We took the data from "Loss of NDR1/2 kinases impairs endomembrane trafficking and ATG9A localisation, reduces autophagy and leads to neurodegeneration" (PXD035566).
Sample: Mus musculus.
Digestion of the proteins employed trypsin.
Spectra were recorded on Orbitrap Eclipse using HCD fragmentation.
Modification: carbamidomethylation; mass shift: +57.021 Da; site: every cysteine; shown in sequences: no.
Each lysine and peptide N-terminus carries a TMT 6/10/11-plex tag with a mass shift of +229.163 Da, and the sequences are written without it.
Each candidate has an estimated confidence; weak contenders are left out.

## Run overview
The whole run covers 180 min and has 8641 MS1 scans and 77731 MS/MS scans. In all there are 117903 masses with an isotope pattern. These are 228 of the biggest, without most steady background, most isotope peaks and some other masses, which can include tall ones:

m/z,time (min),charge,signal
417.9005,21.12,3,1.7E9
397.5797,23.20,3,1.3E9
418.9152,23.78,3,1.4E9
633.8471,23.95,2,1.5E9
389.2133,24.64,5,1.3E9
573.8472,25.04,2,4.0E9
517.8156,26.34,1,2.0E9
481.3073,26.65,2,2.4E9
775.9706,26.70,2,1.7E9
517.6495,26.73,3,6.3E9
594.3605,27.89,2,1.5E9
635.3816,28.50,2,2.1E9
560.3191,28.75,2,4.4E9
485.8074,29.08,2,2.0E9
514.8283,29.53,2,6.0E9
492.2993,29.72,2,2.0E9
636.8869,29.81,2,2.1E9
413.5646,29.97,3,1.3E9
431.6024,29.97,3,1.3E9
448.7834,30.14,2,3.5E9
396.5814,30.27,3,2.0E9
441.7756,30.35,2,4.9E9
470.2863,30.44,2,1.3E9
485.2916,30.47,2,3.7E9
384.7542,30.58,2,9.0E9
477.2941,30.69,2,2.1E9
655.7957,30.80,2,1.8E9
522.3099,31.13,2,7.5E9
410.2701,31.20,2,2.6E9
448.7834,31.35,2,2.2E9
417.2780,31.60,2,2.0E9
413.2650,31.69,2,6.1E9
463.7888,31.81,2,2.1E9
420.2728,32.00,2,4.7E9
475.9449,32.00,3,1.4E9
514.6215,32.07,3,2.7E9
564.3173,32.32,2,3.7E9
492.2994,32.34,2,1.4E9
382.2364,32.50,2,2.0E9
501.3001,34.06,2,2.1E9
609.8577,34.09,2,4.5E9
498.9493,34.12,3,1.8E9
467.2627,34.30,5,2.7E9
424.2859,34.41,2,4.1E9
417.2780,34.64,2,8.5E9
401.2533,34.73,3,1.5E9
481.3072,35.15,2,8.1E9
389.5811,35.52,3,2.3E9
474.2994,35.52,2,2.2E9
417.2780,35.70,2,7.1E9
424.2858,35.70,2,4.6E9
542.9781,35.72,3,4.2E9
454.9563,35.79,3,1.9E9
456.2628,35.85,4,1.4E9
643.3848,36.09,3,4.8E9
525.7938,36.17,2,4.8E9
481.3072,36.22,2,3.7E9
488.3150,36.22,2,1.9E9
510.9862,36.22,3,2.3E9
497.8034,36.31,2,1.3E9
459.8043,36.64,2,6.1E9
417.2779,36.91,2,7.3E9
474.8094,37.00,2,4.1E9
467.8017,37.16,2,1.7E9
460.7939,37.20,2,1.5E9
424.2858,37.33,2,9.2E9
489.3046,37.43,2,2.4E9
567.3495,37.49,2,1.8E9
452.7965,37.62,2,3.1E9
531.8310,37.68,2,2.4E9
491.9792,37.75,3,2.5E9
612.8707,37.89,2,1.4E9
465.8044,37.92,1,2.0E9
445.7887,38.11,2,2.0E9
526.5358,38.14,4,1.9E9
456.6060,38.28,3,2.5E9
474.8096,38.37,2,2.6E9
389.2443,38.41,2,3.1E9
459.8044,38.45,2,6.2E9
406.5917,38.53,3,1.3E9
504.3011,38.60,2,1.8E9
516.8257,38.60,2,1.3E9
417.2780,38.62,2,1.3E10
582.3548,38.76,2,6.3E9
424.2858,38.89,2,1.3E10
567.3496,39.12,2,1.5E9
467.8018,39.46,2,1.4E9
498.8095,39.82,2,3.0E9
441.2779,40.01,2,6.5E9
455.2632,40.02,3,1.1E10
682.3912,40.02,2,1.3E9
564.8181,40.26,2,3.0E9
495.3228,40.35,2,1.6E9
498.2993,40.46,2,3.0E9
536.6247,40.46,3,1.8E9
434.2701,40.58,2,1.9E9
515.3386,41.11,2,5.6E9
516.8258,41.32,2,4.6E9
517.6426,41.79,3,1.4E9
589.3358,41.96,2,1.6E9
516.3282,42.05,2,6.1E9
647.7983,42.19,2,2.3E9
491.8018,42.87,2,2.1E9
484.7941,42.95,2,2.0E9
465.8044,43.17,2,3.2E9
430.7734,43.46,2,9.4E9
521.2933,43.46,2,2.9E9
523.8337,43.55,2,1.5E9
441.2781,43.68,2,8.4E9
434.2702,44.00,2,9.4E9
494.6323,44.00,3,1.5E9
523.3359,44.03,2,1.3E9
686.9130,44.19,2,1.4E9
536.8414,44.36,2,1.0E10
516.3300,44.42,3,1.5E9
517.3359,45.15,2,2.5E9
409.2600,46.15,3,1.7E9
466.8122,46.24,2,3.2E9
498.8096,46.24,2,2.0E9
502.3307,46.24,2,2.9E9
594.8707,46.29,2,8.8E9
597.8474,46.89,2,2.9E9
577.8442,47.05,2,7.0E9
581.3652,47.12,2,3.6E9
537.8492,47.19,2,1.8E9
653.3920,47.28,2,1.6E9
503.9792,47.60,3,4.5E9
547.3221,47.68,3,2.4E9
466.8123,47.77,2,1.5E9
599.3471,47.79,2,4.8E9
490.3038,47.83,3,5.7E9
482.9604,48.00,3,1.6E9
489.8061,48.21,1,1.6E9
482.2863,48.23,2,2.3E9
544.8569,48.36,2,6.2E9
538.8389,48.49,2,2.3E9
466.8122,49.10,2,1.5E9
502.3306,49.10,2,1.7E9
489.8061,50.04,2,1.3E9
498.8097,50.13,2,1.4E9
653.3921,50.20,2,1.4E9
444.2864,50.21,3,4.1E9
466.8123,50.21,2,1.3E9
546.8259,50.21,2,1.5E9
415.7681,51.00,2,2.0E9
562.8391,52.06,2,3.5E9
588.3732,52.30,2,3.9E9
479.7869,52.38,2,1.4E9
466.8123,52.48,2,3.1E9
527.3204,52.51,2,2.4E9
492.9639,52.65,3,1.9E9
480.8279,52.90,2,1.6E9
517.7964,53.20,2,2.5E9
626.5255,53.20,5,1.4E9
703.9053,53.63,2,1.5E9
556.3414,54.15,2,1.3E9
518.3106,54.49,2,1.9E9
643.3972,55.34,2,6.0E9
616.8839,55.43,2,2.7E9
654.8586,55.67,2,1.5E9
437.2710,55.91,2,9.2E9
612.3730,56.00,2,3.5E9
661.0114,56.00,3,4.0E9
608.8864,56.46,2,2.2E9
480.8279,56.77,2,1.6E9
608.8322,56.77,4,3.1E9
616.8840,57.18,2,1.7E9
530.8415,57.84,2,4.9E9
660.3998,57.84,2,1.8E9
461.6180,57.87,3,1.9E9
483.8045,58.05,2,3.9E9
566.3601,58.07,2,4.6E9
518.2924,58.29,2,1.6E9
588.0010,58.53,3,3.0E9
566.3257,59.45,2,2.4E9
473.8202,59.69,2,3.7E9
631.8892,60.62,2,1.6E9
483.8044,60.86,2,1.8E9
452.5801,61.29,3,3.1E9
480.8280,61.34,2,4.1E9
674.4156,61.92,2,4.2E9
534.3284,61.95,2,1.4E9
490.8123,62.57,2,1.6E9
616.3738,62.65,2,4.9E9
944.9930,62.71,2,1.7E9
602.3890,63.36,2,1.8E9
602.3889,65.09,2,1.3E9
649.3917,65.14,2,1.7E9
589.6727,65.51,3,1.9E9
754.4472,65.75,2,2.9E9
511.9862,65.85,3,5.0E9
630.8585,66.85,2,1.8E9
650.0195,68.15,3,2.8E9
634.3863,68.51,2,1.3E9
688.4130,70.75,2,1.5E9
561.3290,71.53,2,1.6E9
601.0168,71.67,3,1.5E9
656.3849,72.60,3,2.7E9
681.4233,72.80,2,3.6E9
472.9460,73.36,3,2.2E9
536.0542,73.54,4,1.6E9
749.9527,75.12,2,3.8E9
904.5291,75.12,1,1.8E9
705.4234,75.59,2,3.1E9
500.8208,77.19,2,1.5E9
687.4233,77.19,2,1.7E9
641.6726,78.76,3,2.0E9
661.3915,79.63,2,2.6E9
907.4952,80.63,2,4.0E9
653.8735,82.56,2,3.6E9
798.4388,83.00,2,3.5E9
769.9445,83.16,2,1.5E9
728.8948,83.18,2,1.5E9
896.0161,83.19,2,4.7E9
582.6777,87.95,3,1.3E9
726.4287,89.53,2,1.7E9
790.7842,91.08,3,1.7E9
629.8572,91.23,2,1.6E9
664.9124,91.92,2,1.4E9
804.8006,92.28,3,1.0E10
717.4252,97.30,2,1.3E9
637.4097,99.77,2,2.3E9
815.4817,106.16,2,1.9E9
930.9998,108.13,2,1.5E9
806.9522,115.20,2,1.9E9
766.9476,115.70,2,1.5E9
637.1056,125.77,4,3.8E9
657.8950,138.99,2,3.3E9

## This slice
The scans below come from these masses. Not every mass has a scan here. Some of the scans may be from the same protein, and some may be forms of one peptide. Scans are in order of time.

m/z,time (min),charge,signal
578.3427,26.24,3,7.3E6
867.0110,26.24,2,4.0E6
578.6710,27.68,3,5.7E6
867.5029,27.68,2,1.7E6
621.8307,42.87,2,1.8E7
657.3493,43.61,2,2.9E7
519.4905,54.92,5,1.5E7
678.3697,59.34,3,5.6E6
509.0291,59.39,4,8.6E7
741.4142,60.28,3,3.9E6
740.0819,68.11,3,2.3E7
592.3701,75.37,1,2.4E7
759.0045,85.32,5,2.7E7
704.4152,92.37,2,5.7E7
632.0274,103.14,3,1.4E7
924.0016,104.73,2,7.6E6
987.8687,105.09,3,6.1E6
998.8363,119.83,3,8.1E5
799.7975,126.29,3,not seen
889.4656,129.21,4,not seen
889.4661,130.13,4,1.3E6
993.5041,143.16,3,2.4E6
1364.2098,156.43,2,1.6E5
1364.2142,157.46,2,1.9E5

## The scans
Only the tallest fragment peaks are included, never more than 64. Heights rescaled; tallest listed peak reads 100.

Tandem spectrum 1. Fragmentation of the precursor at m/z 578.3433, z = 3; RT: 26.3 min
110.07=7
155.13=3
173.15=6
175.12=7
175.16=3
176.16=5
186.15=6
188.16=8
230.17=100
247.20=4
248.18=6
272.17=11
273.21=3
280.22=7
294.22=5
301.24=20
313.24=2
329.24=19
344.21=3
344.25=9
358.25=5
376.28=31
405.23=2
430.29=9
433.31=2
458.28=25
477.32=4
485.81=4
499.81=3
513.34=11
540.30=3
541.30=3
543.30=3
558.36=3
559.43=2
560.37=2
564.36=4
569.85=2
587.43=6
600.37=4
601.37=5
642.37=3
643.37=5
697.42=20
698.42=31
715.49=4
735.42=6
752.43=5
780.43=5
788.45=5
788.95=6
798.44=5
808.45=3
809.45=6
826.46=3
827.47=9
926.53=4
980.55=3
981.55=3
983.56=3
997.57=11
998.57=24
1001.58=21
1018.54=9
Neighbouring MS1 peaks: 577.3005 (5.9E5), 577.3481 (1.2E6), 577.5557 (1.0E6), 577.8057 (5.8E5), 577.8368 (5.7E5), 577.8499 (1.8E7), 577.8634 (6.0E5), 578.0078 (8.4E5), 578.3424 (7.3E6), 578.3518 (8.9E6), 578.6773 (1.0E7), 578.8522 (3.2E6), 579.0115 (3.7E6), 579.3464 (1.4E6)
Peak labels: {"y1": 376.28, "y2": 477.32, "y3": 564.36, "y5": 735.42, "y8": 1018.54, "b1": 587.43, "b1^2": 294.22, "b2": 715.49, "b2^2": 358.25, "b5^2": 499.81, "a1": 559.43, "whole tag": 230.17}
Best candidate: KQPGEGNSTK, very likely
Source protein: A-kinase anchor protein 7 isoform alpha (Akap7, O55074)

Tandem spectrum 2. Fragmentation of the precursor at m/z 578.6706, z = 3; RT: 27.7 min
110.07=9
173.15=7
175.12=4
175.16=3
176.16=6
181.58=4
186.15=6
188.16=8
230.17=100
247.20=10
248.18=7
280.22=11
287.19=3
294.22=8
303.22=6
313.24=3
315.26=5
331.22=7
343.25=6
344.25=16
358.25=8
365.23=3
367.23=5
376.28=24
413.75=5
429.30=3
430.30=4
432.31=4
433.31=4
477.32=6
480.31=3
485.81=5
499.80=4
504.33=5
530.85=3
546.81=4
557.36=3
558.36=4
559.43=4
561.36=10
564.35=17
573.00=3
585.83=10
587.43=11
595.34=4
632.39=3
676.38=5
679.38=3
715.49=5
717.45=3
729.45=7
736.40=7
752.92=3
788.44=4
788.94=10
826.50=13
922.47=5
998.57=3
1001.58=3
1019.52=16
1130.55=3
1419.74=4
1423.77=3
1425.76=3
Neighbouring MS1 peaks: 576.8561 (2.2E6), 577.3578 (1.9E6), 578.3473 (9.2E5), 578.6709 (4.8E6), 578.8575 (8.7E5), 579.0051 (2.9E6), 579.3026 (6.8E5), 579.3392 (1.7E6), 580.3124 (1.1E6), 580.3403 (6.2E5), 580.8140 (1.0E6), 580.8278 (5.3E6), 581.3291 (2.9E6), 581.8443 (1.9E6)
Relative to scan 1, this peptide measures about 0.98 Da heavier. Shared peaks include scan 1's b1, b1^2, b2, b2^2, b5^2, y1, y2 and y3. Shifted by that mass: that scan's y5 to 736.40, y8 to 1019.52.
Peak labels: {"y1": 376.28, "y2": 477.32, "y3": 564.35, "y4": 679.38, "y5": 736.40, "y7": 922.47, "y8": 1019.52, "b1": 587.43, "b1^2": 294.22, "b2": 715.49, "b2^2": 358.25, "b5^2": 499.80, "b7^2": 585.83, "y9-NH3": 1130.55, "a1": 559.43, "parent-NH3^3": 573.00, "whole tag": 230.17}
Best candidate: KQPGEGN(deam)STK, near certain
Source protein: A-kinase anchor protein 7 isoform alpha (Akap7, O55074)

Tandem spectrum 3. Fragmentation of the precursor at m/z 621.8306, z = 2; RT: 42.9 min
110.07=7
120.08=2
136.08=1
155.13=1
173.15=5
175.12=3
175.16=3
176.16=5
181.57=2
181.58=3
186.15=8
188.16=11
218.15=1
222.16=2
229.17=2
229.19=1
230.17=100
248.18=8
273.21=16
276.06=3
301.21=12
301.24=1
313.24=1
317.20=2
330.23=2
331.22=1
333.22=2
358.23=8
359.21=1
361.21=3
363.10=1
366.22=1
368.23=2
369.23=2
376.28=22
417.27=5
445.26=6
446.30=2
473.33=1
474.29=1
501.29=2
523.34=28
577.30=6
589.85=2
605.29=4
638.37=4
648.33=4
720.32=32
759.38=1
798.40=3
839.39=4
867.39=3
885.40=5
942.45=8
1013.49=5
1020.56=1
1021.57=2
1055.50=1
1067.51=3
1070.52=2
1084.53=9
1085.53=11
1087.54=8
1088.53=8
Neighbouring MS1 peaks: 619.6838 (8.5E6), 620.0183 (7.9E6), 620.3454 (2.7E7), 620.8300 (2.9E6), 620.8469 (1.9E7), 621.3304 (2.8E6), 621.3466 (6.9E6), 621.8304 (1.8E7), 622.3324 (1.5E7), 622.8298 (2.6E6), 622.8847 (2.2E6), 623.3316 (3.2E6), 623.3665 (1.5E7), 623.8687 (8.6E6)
Peak labels: {"y1": 376.28, "y2": 523.34, "y3": 638.37, "y4": 798.40, "y6": 942.45, "b1": 301.21, "b2": 358.23, "b3": 445.26, "b4": 605.29, "b5": 720.32, "b6": 867.39, "a1": 273.21, "a2": 330.23, "a3": 417.27, "a4": 577.30, "a6": 839.39, "int. SCD": 363.10, "immonium F": 120.08, "whole tag": 230.17}
Best candidate: AGSCDFK, near certain
Source protein: Actin-related protein 2/3 complex subunit 1A (Arpc1a, Q9R0Q6) (or a close relative)

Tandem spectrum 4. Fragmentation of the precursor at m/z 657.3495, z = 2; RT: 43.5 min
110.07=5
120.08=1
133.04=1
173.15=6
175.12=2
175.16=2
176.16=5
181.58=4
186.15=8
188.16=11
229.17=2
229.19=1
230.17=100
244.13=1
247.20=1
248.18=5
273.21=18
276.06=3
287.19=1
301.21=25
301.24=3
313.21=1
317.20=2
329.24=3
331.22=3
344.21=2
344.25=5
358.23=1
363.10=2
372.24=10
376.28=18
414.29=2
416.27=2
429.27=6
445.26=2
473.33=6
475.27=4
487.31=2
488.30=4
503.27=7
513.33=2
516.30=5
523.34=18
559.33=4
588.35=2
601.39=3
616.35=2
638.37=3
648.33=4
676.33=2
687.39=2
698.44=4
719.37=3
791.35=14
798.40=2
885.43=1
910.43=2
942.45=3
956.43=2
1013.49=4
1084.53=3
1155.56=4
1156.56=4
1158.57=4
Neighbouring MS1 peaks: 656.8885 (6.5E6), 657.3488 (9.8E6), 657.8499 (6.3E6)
Relative to scan 3, this peptide measures about 71.04 Da heavier. Recurring here: that scan's b1, y1, y2, y3, y4 and y6. Shifted by that mass: scan 3's b2 to 429.27 (b3 here), b3 to 516.30 (b4 here), b4 to 676.33 (b5 here), b5 to 791.35 (b6 here).
Peak labels: {"y1": 376.28, "y2": 523.34, "y3": 638.37, "y4": 798.40, "y5": 885.43, "y6": 942.45, "y7": 1013.49, "b1": 301.21, "b2": 372.24, "b3": 429.27, "b4": 516.30, "b5": 676.33, "b6": 791.35, "a1": 273.21, "a2": 344.25, "a4": 488.30, "a5": 648.33, "int. SCD": 363.10, "immonium F": 120.08, "immonium C(cam)": 133.04, "whole tag": 230.17}
Best candidate: AAGSCDFK, near certain
Source protein: Actin-related protein 2/3 complex subunit 1A (Arpc1a, Q9R0Q6) (or a close relative)

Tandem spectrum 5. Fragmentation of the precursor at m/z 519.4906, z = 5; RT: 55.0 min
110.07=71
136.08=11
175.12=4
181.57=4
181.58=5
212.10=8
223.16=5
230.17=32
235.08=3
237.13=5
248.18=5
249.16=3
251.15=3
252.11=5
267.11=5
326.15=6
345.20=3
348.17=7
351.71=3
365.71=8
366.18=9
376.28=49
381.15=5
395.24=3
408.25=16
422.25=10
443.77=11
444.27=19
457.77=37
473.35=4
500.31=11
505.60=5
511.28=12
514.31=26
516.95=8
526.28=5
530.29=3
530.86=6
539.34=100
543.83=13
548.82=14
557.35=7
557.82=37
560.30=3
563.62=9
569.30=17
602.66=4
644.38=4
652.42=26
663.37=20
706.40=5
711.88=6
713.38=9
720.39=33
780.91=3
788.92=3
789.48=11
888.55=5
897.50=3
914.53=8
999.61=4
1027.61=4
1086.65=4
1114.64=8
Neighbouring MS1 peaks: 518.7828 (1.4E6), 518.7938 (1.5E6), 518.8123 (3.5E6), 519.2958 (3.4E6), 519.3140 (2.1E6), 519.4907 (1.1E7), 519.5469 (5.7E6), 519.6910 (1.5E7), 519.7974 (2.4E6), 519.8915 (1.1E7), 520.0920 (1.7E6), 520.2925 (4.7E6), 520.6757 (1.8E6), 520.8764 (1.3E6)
Peak labels: {"y1": 376.28, "y2": 539.34, "y3": 652.42, "y4": 789.48, "y4^2": 395.24, "y5": 888.55, "b1": 345.20, "b2^2": 251.15, "b4^2": 365.71, "b5^2": 422.25, "b6": 914.53, "b6^2": 457.77, "b7": 1027.61, "b7^2": 514.31, "b8": 1114.64, "b8^2": 557.82, "b10^2": 663.37, "b11^2": 720.39, "b12^2": 788.92, "b12^3": 526.28, "b13^3": 569.30, "b4-NH3": 713.38, "b6-NH3": 897.50, "b8-H2O^2": 548.82, "b11-NH3^2": 711.88, "a7": 999.61, "a8": 1086.65, "int. PN": 212.10, "int. VH": 237.13, "int. NH": 252.11, "int. HE": 267.11, "int. PNN": 326.15, "int. HEV-H2O": 348.17, "int. HEV": 366.18, "int. NHE": 381.15, "immonium H": 110.07, "immonium Y": 136.08, "whole tag": 230.17}
Best candidate: DRTQIALSPNNHEVHIYK, near certain
Source protein: Actin-related protein 2/3 complex subunit 1A (Arpc1a, Q9R0Q6)

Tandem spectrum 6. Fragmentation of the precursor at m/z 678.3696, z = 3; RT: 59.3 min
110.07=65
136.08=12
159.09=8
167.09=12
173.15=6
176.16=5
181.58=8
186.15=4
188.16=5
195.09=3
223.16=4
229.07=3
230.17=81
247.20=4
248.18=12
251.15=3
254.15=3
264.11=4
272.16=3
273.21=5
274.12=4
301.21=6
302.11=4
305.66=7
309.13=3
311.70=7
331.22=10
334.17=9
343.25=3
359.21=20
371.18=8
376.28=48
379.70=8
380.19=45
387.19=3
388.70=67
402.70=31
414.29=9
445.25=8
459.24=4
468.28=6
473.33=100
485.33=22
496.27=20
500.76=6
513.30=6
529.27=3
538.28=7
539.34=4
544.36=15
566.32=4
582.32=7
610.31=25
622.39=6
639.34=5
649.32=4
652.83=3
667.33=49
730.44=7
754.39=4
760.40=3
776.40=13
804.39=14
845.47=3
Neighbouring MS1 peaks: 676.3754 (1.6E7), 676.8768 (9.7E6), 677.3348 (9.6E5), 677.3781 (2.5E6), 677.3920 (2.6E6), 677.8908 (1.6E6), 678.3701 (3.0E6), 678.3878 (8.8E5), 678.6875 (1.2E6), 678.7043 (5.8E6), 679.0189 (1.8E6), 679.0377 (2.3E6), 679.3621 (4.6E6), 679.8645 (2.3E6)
Peak labels: {"y1": 376.28, "y2": 473.33, "y3": 544.36, "y4": 730.44, "y5": 845.47, "b1": 359.21, "b2": 496.27, "b3": 610.31, "b3^2": 305.66, "b4": 667.33, "b4^2": 334.17, "b5": 804.39, "b5^2": 402.70, "b6^2": 459.24, "b8^2": 538.28, "b4-H2O": 649.32, "b7-H2O^2": 500.76, "b8-H2O^2": 529.27, "a1": 331.22, "a2": 468.28, "a3": 582.32, "a4": 639.34, "a5": 776.40, "int. GH-CO": 167.09, "int. GH": 195.09, "int. HI-CO": 223.16, "int. HI": 251.15, "int. ITG-H2O": 254.15, "int. ITG": 272.16, "int. DW-CO": 274.12, "int. DW": 302.11, "int. HNG": 309.13, "int. TGID": 387.19, "immonium H": 110.07, "immonium W": 159.09, "whole tag": 230.17}
Best candidate: EHNGHITGIDWAPK, near certain
Source protein: Actin-related protein 2/3 complex subunit 1A (Arpc1a, Q9R0Q6)

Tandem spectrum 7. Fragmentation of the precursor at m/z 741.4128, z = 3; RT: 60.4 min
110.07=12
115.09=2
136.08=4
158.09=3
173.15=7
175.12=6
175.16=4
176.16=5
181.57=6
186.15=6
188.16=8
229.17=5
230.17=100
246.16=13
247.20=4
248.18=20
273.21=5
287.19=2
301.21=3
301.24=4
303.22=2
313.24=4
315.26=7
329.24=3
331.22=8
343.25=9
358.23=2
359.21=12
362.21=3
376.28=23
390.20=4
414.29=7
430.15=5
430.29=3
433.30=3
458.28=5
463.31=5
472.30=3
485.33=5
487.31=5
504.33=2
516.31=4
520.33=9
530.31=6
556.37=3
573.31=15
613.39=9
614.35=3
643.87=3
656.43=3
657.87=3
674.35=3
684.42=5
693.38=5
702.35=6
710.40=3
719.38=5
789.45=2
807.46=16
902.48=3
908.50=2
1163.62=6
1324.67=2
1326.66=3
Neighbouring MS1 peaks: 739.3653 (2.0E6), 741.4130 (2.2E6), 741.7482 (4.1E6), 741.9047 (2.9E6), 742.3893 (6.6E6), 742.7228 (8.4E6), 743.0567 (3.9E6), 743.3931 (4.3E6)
Peak labels: {"y1": 376.28, "y2": 463.31, "y3": 520.33, "y4": 710.40, "y5": 807.46, "y6": 908.50, "y9": 1163.62, "b1": 359.21, "b2": 458.28, "b3": 573.31, "b4": 702.35, "b5^2": 530.31, "b7^2": 614.35, "b8^2": 657.87, "y4-NH3": 693.38, "y5-H2O": 789.45, "a1": 331.22, "a2": 430.29, "a4": 674.35, "int. KPAS": 613.39, "whole tag": 230.17}
Best candidate: EVDEKPASTPW(kyn)GSK, very likely
Source protein: Actin-related protein 2/3 complex subunit 1A (Arpc1a, Q9R0Q6)

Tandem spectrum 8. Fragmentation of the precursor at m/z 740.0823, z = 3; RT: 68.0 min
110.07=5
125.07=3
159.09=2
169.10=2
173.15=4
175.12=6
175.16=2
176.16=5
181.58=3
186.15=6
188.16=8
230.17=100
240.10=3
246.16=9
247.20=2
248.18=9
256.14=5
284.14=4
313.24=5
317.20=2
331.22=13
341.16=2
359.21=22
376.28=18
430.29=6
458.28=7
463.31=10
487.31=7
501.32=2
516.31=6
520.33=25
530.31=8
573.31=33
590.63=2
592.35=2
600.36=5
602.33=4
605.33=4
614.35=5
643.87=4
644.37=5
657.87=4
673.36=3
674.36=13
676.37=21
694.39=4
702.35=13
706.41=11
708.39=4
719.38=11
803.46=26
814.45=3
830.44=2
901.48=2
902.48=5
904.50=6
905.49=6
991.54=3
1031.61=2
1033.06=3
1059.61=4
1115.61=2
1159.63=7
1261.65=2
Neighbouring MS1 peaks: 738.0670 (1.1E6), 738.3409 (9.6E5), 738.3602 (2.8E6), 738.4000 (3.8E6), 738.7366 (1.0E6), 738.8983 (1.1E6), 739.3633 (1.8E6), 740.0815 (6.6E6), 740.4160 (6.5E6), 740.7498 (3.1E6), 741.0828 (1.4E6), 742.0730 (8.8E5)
Relative to scan 7, the neutral mass is about 3.99 Da lighter. Shared peaks include that scan's b3, b4, b5^2, b7^2, b8^2, y1, y2 and y3. Moved by the same mass: scan 7's y4 to 706.41, y5 to 803.46, y9 to 1159.63.
Peak labels: {"y1": 376.28, "y2": 463.31, "y3": 520.33, "y4": 706.41, "y5": 803.46, "y7": 991.54, "y9": 1159.63, "b1": 359.21, "b2": 458.28, "b3": 573.31, "b4": 702.35, "b5": 1059.61, "b5^2": 530.31, "b7^2": 614.35, "b8^2": 657.87, "b9^2": 708.39, "a1": 331.22, "a2": 430.29, "a4": 674.36, "a5": 1031.61, "int. PA": 169.10, "int. PW-CO": 256.14, "int. PW": 284.14, "int. PWG": 341.16, "int. EK": 487.31, "immonium W": 159.09, "whole tag": 230.17}
Best candidate: EVDEKPASTPWGSK, near certain
Source protein: Actin-related protein 2/3 complex subunit 1A (Arpc1a, Q9R0Q6)

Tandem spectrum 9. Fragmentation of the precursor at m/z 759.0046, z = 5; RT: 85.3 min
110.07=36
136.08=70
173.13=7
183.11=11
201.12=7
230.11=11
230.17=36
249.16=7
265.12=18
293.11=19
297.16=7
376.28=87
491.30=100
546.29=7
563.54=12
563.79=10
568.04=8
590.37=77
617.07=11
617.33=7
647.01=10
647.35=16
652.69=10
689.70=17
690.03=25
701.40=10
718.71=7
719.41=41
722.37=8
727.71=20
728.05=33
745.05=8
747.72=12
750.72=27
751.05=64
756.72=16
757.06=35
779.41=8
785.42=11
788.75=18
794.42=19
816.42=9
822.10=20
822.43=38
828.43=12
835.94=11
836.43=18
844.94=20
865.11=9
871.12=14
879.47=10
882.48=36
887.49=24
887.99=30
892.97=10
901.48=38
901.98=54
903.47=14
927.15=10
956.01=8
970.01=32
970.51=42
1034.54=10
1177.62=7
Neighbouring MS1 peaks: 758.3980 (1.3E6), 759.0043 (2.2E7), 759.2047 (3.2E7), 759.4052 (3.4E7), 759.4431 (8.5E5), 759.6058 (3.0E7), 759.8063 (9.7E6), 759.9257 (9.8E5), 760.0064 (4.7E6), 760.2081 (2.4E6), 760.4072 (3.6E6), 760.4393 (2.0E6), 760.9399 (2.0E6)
Peak labels: {"y1": 376.28, "y2": 491.30, "y3": 590.37, "y4": 719.41, "y5": 882.48, "b6": 903.47, "b12^2": 794.42, "b13^2": 844.94, "b14^2": 901.48, "b15^2": 970.01, "b15^3": 647.01, "b16^3": 689.70, "b17^3": 727.71, "b18^3": 756.72, "b24^3": 970.51, "y4-H2O": 701.40, "b12-H2O^2": 785.42, "b13-H2O^2": 835.94, "b13-NH3^2": 836.43, "b14-NH3^2": 892.97, "int. SI-CO": 173.13, "int. SI-H2O": 183.11, "int. SI": 201.12, "int. TQ": 230.11, "int. YE-CO": 265.12, "int. YE": 293.11, "immonium H": 110.07, "immonium Y": 136.08, "whole tag": 230.17, "b15^3+i": 647.35, "b16^3+i": 690.03, "b17^3+i": 728.05, "b18^3+i": 757.06, "b14^2+i": 901.98}
Best candidate: RATTEDRNTALETLHQNSITQVSIYEVDK, very likely
Source protein: Actin-related protein 2/3 complex subunit 1A (Arpc1a, Q9R0Q6)

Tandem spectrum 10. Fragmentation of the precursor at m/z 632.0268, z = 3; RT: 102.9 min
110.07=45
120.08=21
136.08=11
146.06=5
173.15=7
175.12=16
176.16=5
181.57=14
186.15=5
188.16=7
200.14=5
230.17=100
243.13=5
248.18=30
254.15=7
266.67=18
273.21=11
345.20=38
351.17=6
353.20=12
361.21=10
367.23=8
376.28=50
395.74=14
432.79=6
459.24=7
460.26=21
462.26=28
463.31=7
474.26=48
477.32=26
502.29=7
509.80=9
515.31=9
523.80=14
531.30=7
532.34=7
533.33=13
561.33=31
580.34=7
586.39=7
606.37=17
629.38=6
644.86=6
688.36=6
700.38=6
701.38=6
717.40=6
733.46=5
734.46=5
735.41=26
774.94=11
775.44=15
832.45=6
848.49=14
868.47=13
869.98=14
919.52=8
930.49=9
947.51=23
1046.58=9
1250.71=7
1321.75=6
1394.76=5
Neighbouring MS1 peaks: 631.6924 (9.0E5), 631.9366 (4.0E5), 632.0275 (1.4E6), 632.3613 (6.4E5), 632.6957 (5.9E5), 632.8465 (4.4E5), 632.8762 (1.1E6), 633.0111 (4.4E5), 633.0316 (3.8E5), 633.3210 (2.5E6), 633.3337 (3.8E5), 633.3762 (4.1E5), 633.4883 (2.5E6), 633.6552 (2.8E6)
Peak labels: -
Best candidate: no confident match

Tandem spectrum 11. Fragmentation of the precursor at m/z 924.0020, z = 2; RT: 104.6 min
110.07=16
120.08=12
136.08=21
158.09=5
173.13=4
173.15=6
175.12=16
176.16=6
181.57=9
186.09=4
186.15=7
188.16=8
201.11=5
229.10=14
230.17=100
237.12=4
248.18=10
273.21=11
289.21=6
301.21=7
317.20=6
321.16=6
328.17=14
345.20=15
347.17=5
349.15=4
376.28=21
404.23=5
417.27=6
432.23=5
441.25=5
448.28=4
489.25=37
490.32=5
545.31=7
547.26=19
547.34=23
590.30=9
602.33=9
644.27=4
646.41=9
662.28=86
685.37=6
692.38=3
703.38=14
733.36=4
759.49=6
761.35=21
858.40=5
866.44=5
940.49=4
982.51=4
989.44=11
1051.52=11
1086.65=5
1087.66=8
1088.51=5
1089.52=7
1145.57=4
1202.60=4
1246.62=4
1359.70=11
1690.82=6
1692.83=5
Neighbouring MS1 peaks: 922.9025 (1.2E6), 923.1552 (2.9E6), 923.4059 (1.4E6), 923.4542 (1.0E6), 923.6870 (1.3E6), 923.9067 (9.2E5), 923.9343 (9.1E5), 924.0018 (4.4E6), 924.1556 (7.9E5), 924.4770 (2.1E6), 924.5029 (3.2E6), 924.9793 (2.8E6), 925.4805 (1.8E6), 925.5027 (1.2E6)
Peak labels: {"y1": 376.28, "y2": 490.32, "y3": 547.34, "y4": 646.41, "y5": 759.49, "y8": 1086.65, "b1": 345.20, "b2": 432.23, "b3": 547.26, "b4": 662.28, "b5": 761.35, "b6": 858.40, "b7": 989.44, "b8": 1088.51, "b4-H2O": 644.27, "a1": 317.20, "a2": 404.23, "a5": 733.36, "int. VPM": 328.17, "int. PMVL": 441.25, "whole tag": 230.17}
Best candidate: DSDDVPMVLVGNK, near certain
Source protein: GTPase HRas (Hras, Q61411) (or a close relative)
Apparently also in the isolation window: SGDITYGQFAQLYR/2 at m/z 924.48, with y1 175.12, b3 489.25, b4 602.33, b5 703.38, b6 866.44, y8 982.51, b8 1051.52, y9 1145.57, y10 1246.62, y11 1359.70

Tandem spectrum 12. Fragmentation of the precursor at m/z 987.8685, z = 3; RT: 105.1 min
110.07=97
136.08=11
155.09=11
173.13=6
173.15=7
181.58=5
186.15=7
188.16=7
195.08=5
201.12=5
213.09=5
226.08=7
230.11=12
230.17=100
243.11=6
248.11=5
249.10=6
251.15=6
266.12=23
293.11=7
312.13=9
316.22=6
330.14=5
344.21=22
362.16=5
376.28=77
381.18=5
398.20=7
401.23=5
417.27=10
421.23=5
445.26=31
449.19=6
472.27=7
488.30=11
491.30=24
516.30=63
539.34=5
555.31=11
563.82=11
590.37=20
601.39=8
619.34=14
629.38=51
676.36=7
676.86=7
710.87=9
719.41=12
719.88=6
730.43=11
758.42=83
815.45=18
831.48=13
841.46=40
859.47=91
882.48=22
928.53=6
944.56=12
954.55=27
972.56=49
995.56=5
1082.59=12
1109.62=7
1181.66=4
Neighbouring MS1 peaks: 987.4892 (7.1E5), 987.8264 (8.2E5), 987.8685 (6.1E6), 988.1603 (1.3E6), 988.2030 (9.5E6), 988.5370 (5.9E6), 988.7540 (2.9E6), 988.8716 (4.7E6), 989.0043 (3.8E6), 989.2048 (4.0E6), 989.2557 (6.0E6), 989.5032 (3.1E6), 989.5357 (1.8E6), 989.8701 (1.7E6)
Against scan 9, the neutral mass is about 829.40 Da lighter. Shared peaks include that scan's y1, y2, y3, y4 and y5. Moved by the same mass, divided by the ion's charge: that scan's b15^2 to 555.31 (b8^2 here).
Peak labels: {"y1": 376.28, "y2": 491.30, "y3": 590.37, "y4": 719.41, "y5": 882.48, "y6": 995.56, "y7": 1082.59, "y8": 1181.66, "b1": 344.21, "b2": 445.26, "b3": 516.30, "b4": 629.38, "b5": 758.42, "b6": 859.47, "b7": 972.56, "b8": 1109.62, "b8^2": 555.31, "b9^2": 619.34, "b10^2": 676.36, "b11^2": 719.88, "b6-H2O": 841.46, "b7-H2O": 954.55, "b11-H2O^2": 710.87, "a1": 316.22, "a2": 417.27, "a3": 488.30, "a4": 601.39, "a5": 730.43, "a6": 831.48, "a7": 944.56, "int. SI-CO": 173.13, "int. SI": 201.12, "int. TQ": 230.11, "int. QN": 243.11, "int. LH": 251.15, "int. HQ": 266.12, "int. YE": 293.11, "int. QNS-H2O": 312.13, "int. QNS": 330.14, "immonium H": 110.07, "immonium Y": 136.08, "whole tag": 230.17, "b10^2+i": 676.86}
Best candidate: NTALETLHQNSITQVSIYEVDK, near certain
Source protein: Actin-related protein 2/3 complex subunit 1A (Arpc1a, Q9R0Q6)

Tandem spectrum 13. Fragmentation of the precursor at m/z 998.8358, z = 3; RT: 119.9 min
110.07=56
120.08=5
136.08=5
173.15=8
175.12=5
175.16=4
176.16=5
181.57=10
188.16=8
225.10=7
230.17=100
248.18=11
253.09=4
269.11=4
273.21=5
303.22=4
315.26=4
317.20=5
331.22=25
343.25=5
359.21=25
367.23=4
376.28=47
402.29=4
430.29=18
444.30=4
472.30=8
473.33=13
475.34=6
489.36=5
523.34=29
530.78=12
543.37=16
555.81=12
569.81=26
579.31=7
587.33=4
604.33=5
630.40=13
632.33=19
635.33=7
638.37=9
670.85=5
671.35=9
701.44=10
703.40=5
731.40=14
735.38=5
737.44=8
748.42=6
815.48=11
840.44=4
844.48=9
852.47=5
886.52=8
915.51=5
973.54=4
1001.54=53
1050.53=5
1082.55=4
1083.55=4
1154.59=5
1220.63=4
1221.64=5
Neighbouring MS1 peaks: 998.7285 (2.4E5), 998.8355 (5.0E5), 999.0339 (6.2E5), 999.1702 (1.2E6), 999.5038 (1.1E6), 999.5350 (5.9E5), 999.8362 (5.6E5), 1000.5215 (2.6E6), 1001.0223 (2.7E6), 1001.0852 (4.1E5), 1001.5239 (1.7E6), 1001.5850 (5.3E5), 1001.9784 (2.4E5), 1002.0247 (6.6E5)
Peak labels: {"y1": 376.28, "y2": 523.34, "y3": 638.37, "y4": 737.44, "y5": 852.47, "b1": 331.22, "b2": 430.29, "b3": 543.37, "b4": 630.40, "b5": 701.44, "b6": 815.48, "b7": 886.52, "b8": 1001.54, "b9^2": 569.81, "b10^2": 635.33, "b11^2": 670.85, "y7-CH4SO": 1050.53, "y9-CH4SO": 1220.63, "a1": 303.22, "a2": 402.29, "int. DH-CO": 225.10, "int. DH": 253.09, "int. HM": 269.11, "immonium H": 110.07, "immonium F": 120.08, "whole tag": 230.17, "y9-CH4SO+i": 1221.64}
Best candidate: TVLSANADHMAQIEGLM(ox)DDVDFK, near certain
Source protein: Hypoxia up-regulated protein 1 (Hyou1, Q9JKR6)

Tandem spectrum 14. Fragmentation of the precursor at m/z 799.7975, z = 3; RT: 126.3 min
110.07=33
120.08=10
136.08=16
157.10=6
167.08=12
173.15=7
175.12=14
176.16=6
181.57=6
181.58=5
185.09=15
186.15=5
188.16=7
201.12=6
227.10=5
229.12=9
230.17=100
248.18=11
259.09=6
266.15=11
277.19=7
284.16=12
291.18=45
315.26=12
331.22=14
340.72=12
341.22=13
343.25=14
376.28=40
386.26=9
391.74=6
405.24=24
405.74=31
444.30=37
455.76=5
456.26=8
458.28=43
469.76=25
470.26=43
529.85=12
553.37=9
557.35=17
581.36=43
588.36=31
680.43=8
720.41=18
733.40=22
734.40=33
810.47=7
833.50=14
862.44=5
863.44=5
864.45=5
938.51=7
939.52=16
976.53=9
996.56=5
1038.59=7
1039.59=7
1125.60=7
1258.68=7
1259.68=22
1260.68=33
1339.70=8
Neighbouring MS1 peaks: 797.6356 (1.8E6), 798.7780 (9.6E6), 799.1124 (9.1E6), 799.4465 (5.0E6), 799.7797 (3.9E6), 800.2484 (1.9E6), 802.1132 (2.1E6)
Peak labels: {"y1": 376.28, "y3": 588.36, "y5^2": 529.85, "b1": 343.25, "b2": 458.28, "b3": 557.35, "b4": 720.41, "b5": 833.50, "b6": 996.56, "b7": 1125.60, "b9": 1339.70, "a1": 315.26, "immonium Y": 136.08, "whole tag": 230.17}
Best candidate: IDVYLYEVDIKPDK, near certain
Source protein: Protein argonaute-3 (Ago3, Q8CJF9)
Apparently also in the isolation window: TLHVEEVVPSVIEPSFGLGR/3 at m/z 798.78, with y1 175.12, b2 444.30, b3 581.36, b4 680.43, y7 733.40, y8 862.44, b6 938.51, y12 1258.68

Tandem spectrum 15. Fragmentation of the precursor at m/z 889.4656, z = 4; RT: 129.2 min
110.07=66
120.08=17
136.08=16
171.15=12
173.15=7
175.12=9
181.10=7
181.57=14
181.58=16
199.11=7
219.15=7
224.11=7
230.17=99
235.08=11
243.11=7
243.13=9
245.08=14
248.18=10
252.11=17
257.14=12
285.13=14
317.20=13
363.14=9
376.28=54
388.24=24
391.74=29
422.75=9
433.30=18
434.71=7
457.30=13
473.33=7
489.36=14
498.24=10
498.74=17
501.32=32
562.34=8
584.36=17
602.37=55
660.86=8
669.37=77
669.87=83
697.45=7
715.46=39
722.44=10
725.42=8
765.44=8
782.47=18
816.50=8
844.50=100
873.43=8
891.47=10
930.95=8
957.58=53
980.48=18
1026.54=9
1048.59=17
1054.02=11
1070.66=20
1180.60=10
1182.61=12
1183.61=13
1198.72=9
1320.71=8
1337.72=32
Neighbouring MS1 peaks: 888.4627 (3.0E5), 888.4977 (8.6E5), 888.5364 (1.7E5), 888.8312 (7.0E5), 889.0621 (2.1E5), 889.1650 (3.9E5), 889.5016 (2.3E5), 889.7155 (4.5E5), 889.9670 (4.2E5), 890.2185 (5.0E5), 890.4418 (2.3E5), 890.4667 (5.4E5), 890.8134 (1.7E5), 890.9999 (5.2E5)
Peak labels: {"y1": 376.28, "y4": 782.47, "y4^2": 391.74, "y6": 1026.54, "y9": 1337.72, "y9^2": 669.37, "b1": 317.20, "b2": 388.24, "b3": 501.32, "b4": 602.37, "b5": 715.46, "b6": 844.50, "b7": 957.58, "b8": 1070.66, "b9": 1198.72, "b11^2": 725.42, "y4-NH3": 765.44, "y9-NH3": 1320.71, "b4-H2O": 584.36, "b5-H2O": 697.45, "a3": 473.33, "a6": 816.50, "int. PT-H2O": 181.10, "int. PT": 199.11, "int. NH-CO": 224.11, "int. QN": 243.11, "int. IQ(deam)": 243.13, "int. DE": 245.08, "int. NH": 252.11, "int. HF-CO": 257.14, "int. HF": 285.13, "immonium H": 110.07, "immonium F": 120.08, "immonium Y": 136.08, "whole tag": 230.17, "y9^2+i": 669.87}
Best candidate: SALTIQ(deam)LIQNHFVDEYDPTIEDSYRK, near certain
Source protein: GTPase HRas (Hras, Q61411) (or a close relative)

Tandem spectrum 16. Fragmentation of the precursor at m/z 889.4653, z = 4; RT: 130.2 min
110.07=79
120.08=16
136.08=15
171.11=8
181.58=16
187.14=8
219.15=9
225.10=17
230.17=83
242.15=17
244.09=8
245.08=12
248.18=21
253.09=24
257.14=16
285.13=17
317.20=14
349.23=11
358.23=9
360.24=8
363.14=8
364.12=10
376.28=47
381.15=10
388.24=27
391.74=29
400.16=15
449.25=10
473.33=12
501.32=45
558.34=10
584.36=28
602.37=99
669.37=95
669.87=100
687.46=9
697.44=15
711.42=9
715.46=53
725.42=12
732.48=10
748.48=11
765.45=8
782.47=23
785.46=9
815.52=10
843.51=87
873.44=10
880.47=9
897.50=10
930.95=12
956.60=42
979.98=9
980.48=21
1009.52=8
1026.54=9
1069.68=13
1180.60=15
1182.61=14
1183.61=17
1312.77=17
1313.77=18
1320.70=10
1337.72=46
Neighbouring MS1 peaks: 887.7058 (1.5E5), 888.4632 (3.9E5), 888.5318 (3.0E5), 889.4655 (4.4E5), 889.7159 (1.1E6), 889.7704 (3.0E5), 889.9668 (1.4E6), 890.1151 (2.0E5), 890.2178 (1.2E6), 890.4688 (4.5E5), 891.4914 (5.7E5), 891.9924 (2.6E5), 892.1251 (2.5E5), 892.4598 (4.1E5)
The same precursor as scan 15. A modification may sit on another residue here, which would move the fragments between the two sites. The peaks in common include scan 15's b5, b11^2, y1, y4, y4^2, y6, y9 and y9^2.
Peak labels: {"y1": 376.28, "y4": 782.47, "y4^2": 391.74, "y5": 897.50, "y5^2": 449.25, "y6": 1026.54, "y9": 1337.72, "y9^2": 669.37, "y14^2": 979.98, "b1": 317.20, "b2": 388.24, "b3": 501.32, "b4": 602.37, "b5": 715.46, "b6": 843.51, "b7": 956.60, "b8": 1069.68, "b10": 1312.77, "b11^2": 725.42, "y4-NH3": 765.45, "y5-NH3": 880.47, "y6-NH3": 1009.52, "y9-NH3": 1320.70, "b4-H2O": 584.36, "b5-H2O": 697.44, "a2": 360.24, "a3": 473.33, "a5": 687.46, "a6": 815.52, "int. N(deam)H-CO": 225.10, "int. IQ": 242.15, "int. QN(deam)": 244.09, "int. DE": 245.08, "int. N(deam)H": 253.09, "int. HF-CO": 257.14, "int. HF": 285.13, "int. QN(deam)H": 381.15, "int. N(deam)HF": 400.16, "immonium H": 110.07, "immonium F": 120.08, "immonium Y": 136.08, "whole tag": 230.17, "y9^2+i": 669.87, "b10+i": 1313.77}
Best candidate: SALTIQLIQN(deam)HFVDEYDPTIEDSYRK, likely or SALTIQLIQ(deam)NHFVDEYDPTIEDSYRK, long shot
Source protein: GTPase HRas (Hras, Q61411) (or a close relative)

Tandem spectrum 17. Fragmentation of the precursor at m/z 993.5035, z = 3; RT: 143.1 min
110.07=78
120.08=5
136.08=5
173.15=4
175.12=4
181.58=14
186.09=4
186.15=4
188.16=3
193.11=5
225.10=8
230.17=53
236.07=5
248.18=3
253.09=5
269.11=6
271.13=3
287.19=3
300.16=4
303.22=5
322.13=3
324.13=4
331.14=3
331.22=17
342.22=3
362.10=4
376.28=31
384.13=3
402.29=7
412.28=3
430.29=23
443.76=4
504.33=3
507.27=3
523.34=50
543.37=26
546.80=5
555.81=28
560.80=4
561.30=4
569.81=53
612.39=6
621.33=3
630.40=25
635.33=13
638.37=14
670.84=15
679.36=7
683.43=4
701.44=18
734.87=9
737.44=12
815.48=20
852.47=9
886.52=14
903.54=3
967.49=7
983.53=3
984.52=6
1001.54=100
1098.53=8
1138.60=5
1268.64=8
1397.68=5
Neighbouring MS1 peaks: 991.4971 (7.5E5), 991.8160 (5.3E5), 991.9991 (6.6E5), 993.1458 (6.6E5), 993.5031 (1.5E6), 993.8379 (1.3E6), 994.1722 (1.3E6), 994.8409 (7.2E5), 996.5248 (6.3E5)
Compared with scan 13, the neutral mass is about 16.00 Da lighter. Recurring here: scan 13's b9^2, b10^2, b11^2, y1, y2, y3, y4 and y5.
Peak labels: {"y1": 376.28, "y2": 523.34, "y3": 638.37, "y4": 737.44, "y5": 852.47, "y6": 967.49, "y7": 1098.53, "y9": 1268.64, "y10": 1397.68, "b1": 331.22, "b2": 430.29, "b3": 543.37, "b4": 630.40, "b5": 701.44, "b6": 815.48, "b7": 886.52, "b8": 1001.54, "b9": 1138.60, "b9^2": 569.81, "b10^2": 635.33, "b11^2": 670.84, "b12^2": 734.87, "b2-H2O": 412.28, "b4-H2O": 612.39, "b5-H2O": 683.43, "b8-H2O": 983.53, "b8-NH3": 984.52, "b9-H2O^2": 560.80, "a1": 303.22, "a2": 402.29, "int. AN": 186.09, "int. DH-CO": 225.10, "int. DH": 253.09, "int. HM": 269.11, "int. IEG": 300.16, "int. ADH": 324.13, "int. MAQ": 331.14, "int. MDD": 362.10, "int. DHM": 384.13, "immonium H": 110.07, "immonium F": 120.08, "whole tag": 230.17, "b9-H2O^2+i": 561.30}
Best candidate: TVLSANADHMAQIEGLMDDVDFK, near certain
Source protein: Hypoxia up-regulated protein 1 (Hyou1, Q9JKR6)

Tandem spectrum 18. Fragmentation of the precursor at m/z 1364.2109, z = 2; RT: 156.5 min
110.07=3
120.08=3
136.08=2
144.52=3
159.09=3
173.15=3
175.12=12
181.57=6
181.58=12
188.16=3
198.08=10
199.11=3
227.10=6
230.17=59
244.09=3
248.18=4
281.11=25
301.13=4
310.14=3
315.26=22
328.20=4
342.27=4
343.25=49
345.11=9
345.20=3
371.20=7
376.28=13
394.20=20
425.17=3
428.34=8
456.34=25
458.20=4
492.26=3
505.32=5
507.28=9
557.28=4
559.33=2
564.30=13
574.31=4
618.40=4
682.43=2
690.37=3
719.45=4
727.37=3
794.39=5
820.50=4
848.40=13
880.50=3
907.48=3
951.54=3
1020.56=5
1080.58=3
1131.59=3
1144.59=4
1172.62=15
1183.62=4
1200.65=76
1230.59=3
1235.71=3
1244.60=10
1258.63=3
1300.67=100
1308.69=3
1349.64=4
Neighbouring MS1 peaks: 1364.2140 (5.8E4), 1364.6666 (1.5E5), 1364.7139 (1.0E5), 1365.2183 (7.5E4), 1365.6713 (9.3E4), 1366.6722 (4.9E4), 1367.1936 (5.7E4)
Peak labels: {"y1": 376.28, "y2": 505.32, "y3": 618.40, "y4": 719.45, "y5": 820.50, "y6": 951.54, "y7": 1080.58, "y9": 1308.69, "b1": 343.25, "b2": 456.34, "b4": 682.43, "b6-CH4SO": 880.50, "a1": 315.26, "a2": 428.34, "immonium F": 120.08, "whole tag": 230.17}
Best candidate: LIPEM(ox)DQVFTEVEMTTLEK, near certain
Source protein: Hypoxia up-regulated protein 1 (Hyou1, Q9JKR6)

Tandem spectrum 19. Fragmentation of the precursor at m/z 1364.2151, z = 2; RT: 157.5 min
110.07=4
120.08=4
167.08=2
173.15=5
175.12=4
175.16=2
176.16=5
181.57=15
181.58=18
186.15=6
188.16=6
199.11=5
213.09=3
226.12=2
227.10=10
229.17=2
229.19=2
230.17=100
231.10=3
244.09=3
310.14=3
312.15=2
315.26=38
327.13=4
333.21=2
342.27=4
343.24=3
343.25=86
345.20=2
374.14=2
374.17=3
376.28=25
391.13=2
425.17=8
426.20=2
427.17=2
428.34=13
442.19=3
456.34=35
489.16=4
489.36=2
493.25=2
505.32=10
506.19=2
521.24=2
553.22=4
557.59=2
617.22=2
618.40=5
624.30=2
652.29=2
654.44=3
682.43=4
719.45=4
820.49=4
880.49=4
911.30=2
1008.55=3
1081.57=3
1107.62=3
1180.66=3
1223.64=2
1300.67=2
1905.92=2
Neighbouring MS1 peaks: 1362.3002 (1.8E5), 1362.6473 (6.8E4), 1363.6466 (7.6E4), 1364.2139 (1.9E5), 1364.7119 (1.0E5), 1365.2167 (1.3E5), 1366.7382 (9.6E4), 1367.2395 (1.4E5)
The same precursor as scan 18. Recurring here: scan 18's b1, b2, b4, y1, y2, y3, y4 and y5.
Peak labels: {"y1": 376.28, "y2": 505.32, "y3": 618.40, "y4": 719.45, "y5": 820.49, "b1": 343.25, "b2": 456.34, "b4": 682.43, "b6-CH4SO": 880.49, "b7-CH4SO": 1008.55, "b8-CH4SO": 1107.62, "b9-H2O": 1300.67, "a1": 315.26, "a2": 428.34, "a4": 654.44, "int. PE-CO": 199.11, "int. TE-H2O": 213.09, "int. PE": 227.10, "int. TE": 231.10, "int. DQ": 244.09, "int. PEM(ox)": 374.14, "int. M(ox)DQ": 391.13, "int. PEM(ox)D": 489.16, "int. PEM(ox)DQ": 617.22, "immonium F": 120.08, "whole tag": 230.17}
Best candidate: LIPEM(ox)DQVFTEVEMTTLEK, likely or LIPEMDQVFTEVEM(ox)TTLEK, long shot
Source protein: Hypoxia up-regulated protein 1 (Hyou1, Q9JKR6)

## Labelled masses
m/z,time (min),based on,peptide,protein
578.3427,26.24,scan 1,KQPGEGNSTK,Akap7
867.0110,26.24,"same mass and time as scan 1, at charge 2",KQPGEGNSTK,Akap7
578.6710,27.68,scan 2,KQPGEGN(deam)STK,Akap7
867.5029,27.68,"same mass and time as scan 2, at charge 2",KQPGEGN(deam)STK,Akap7
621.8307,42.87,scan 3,AGSCDFK,Arpc1a (or a close relative)
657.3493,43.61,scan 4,AAGSCDFK,Arpc1a (or a close relative)
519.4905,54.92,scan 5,DRTQIALSPNNHEVHIYK,Arpc1a
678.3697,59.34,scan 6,EHNGHITGIDWAPK,Arpc1a
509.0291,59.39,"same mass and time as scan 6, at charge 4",EHNGHITGIDWAPK,Arpc1a
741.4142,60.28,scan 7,EVDEKPASTPW(kyn)GSK,Arpc1a
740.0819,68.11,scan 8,EVDEKPASTPWGSK,Arpc1a
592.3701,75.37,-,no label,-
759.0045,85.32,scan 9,RATTEDRNTALETLHQNSITQVSIYEVDK,Arpc1a
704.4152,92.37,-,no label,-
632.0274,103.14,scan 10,no label,-
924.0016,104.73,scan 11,DSDDVPMVLVGNK,Hras (or a close relative)
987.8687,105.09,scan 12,NTALETLHQNSITQVSIYEVDK,Arpc1a
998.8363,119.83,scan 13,TVLSANADHMAQIEGLM(ox)DDVDFK,Hyou1
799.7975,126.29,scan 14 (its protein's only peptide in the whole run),IDVYLYEVDIKPDK,Ago3 (rests on one peptide)
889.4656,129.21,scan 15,SALTIQ(deam)LIQNHFVDEYDPTIEDSYRK,Hras (or a close relative)
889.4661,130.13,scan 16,SALTIQLIQN(deam)HFVDEYDPTIEDSYRK (site uncertain),Hras (or a close relative)
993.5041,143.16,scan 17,TVLSANADHMAQIEGLMDDVDFK,Hyou1
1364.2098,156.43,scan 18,LIPEM(ox)DQVFTEVEMTTLEK,Hyou1
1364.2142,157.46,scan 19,LIPEM(ox)DQVFTEVEMTTLEK (site uncertain),Hyou1

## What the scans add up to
- Scans 3, 4, 5, 6, 7, 8, 9 and 12: 7 peptides of Actin-related protein 2/3 complex subunit 1A (Arpc1a, Q9R0Q6). These scans cover residues 19-36, 50-63, 158-165, 175-188 and 309-337 of its 370 residues. 2 of the peptides could also come from a close relative.
- Scans 11, 15 and 16: 2 peptides of GTPase HRas (Hras, Q61411). These scans cover residues 17-42 and 105-117 of its 189 residues. Each could also come from a close relative.
- Scans 13, 17, 18 and 19: 2 peptides of Hypoxia up-regulated protein 1 (Hyou1, Q9JKR6). These scans cover residues 318-340 and 841-859 of its 999 residues.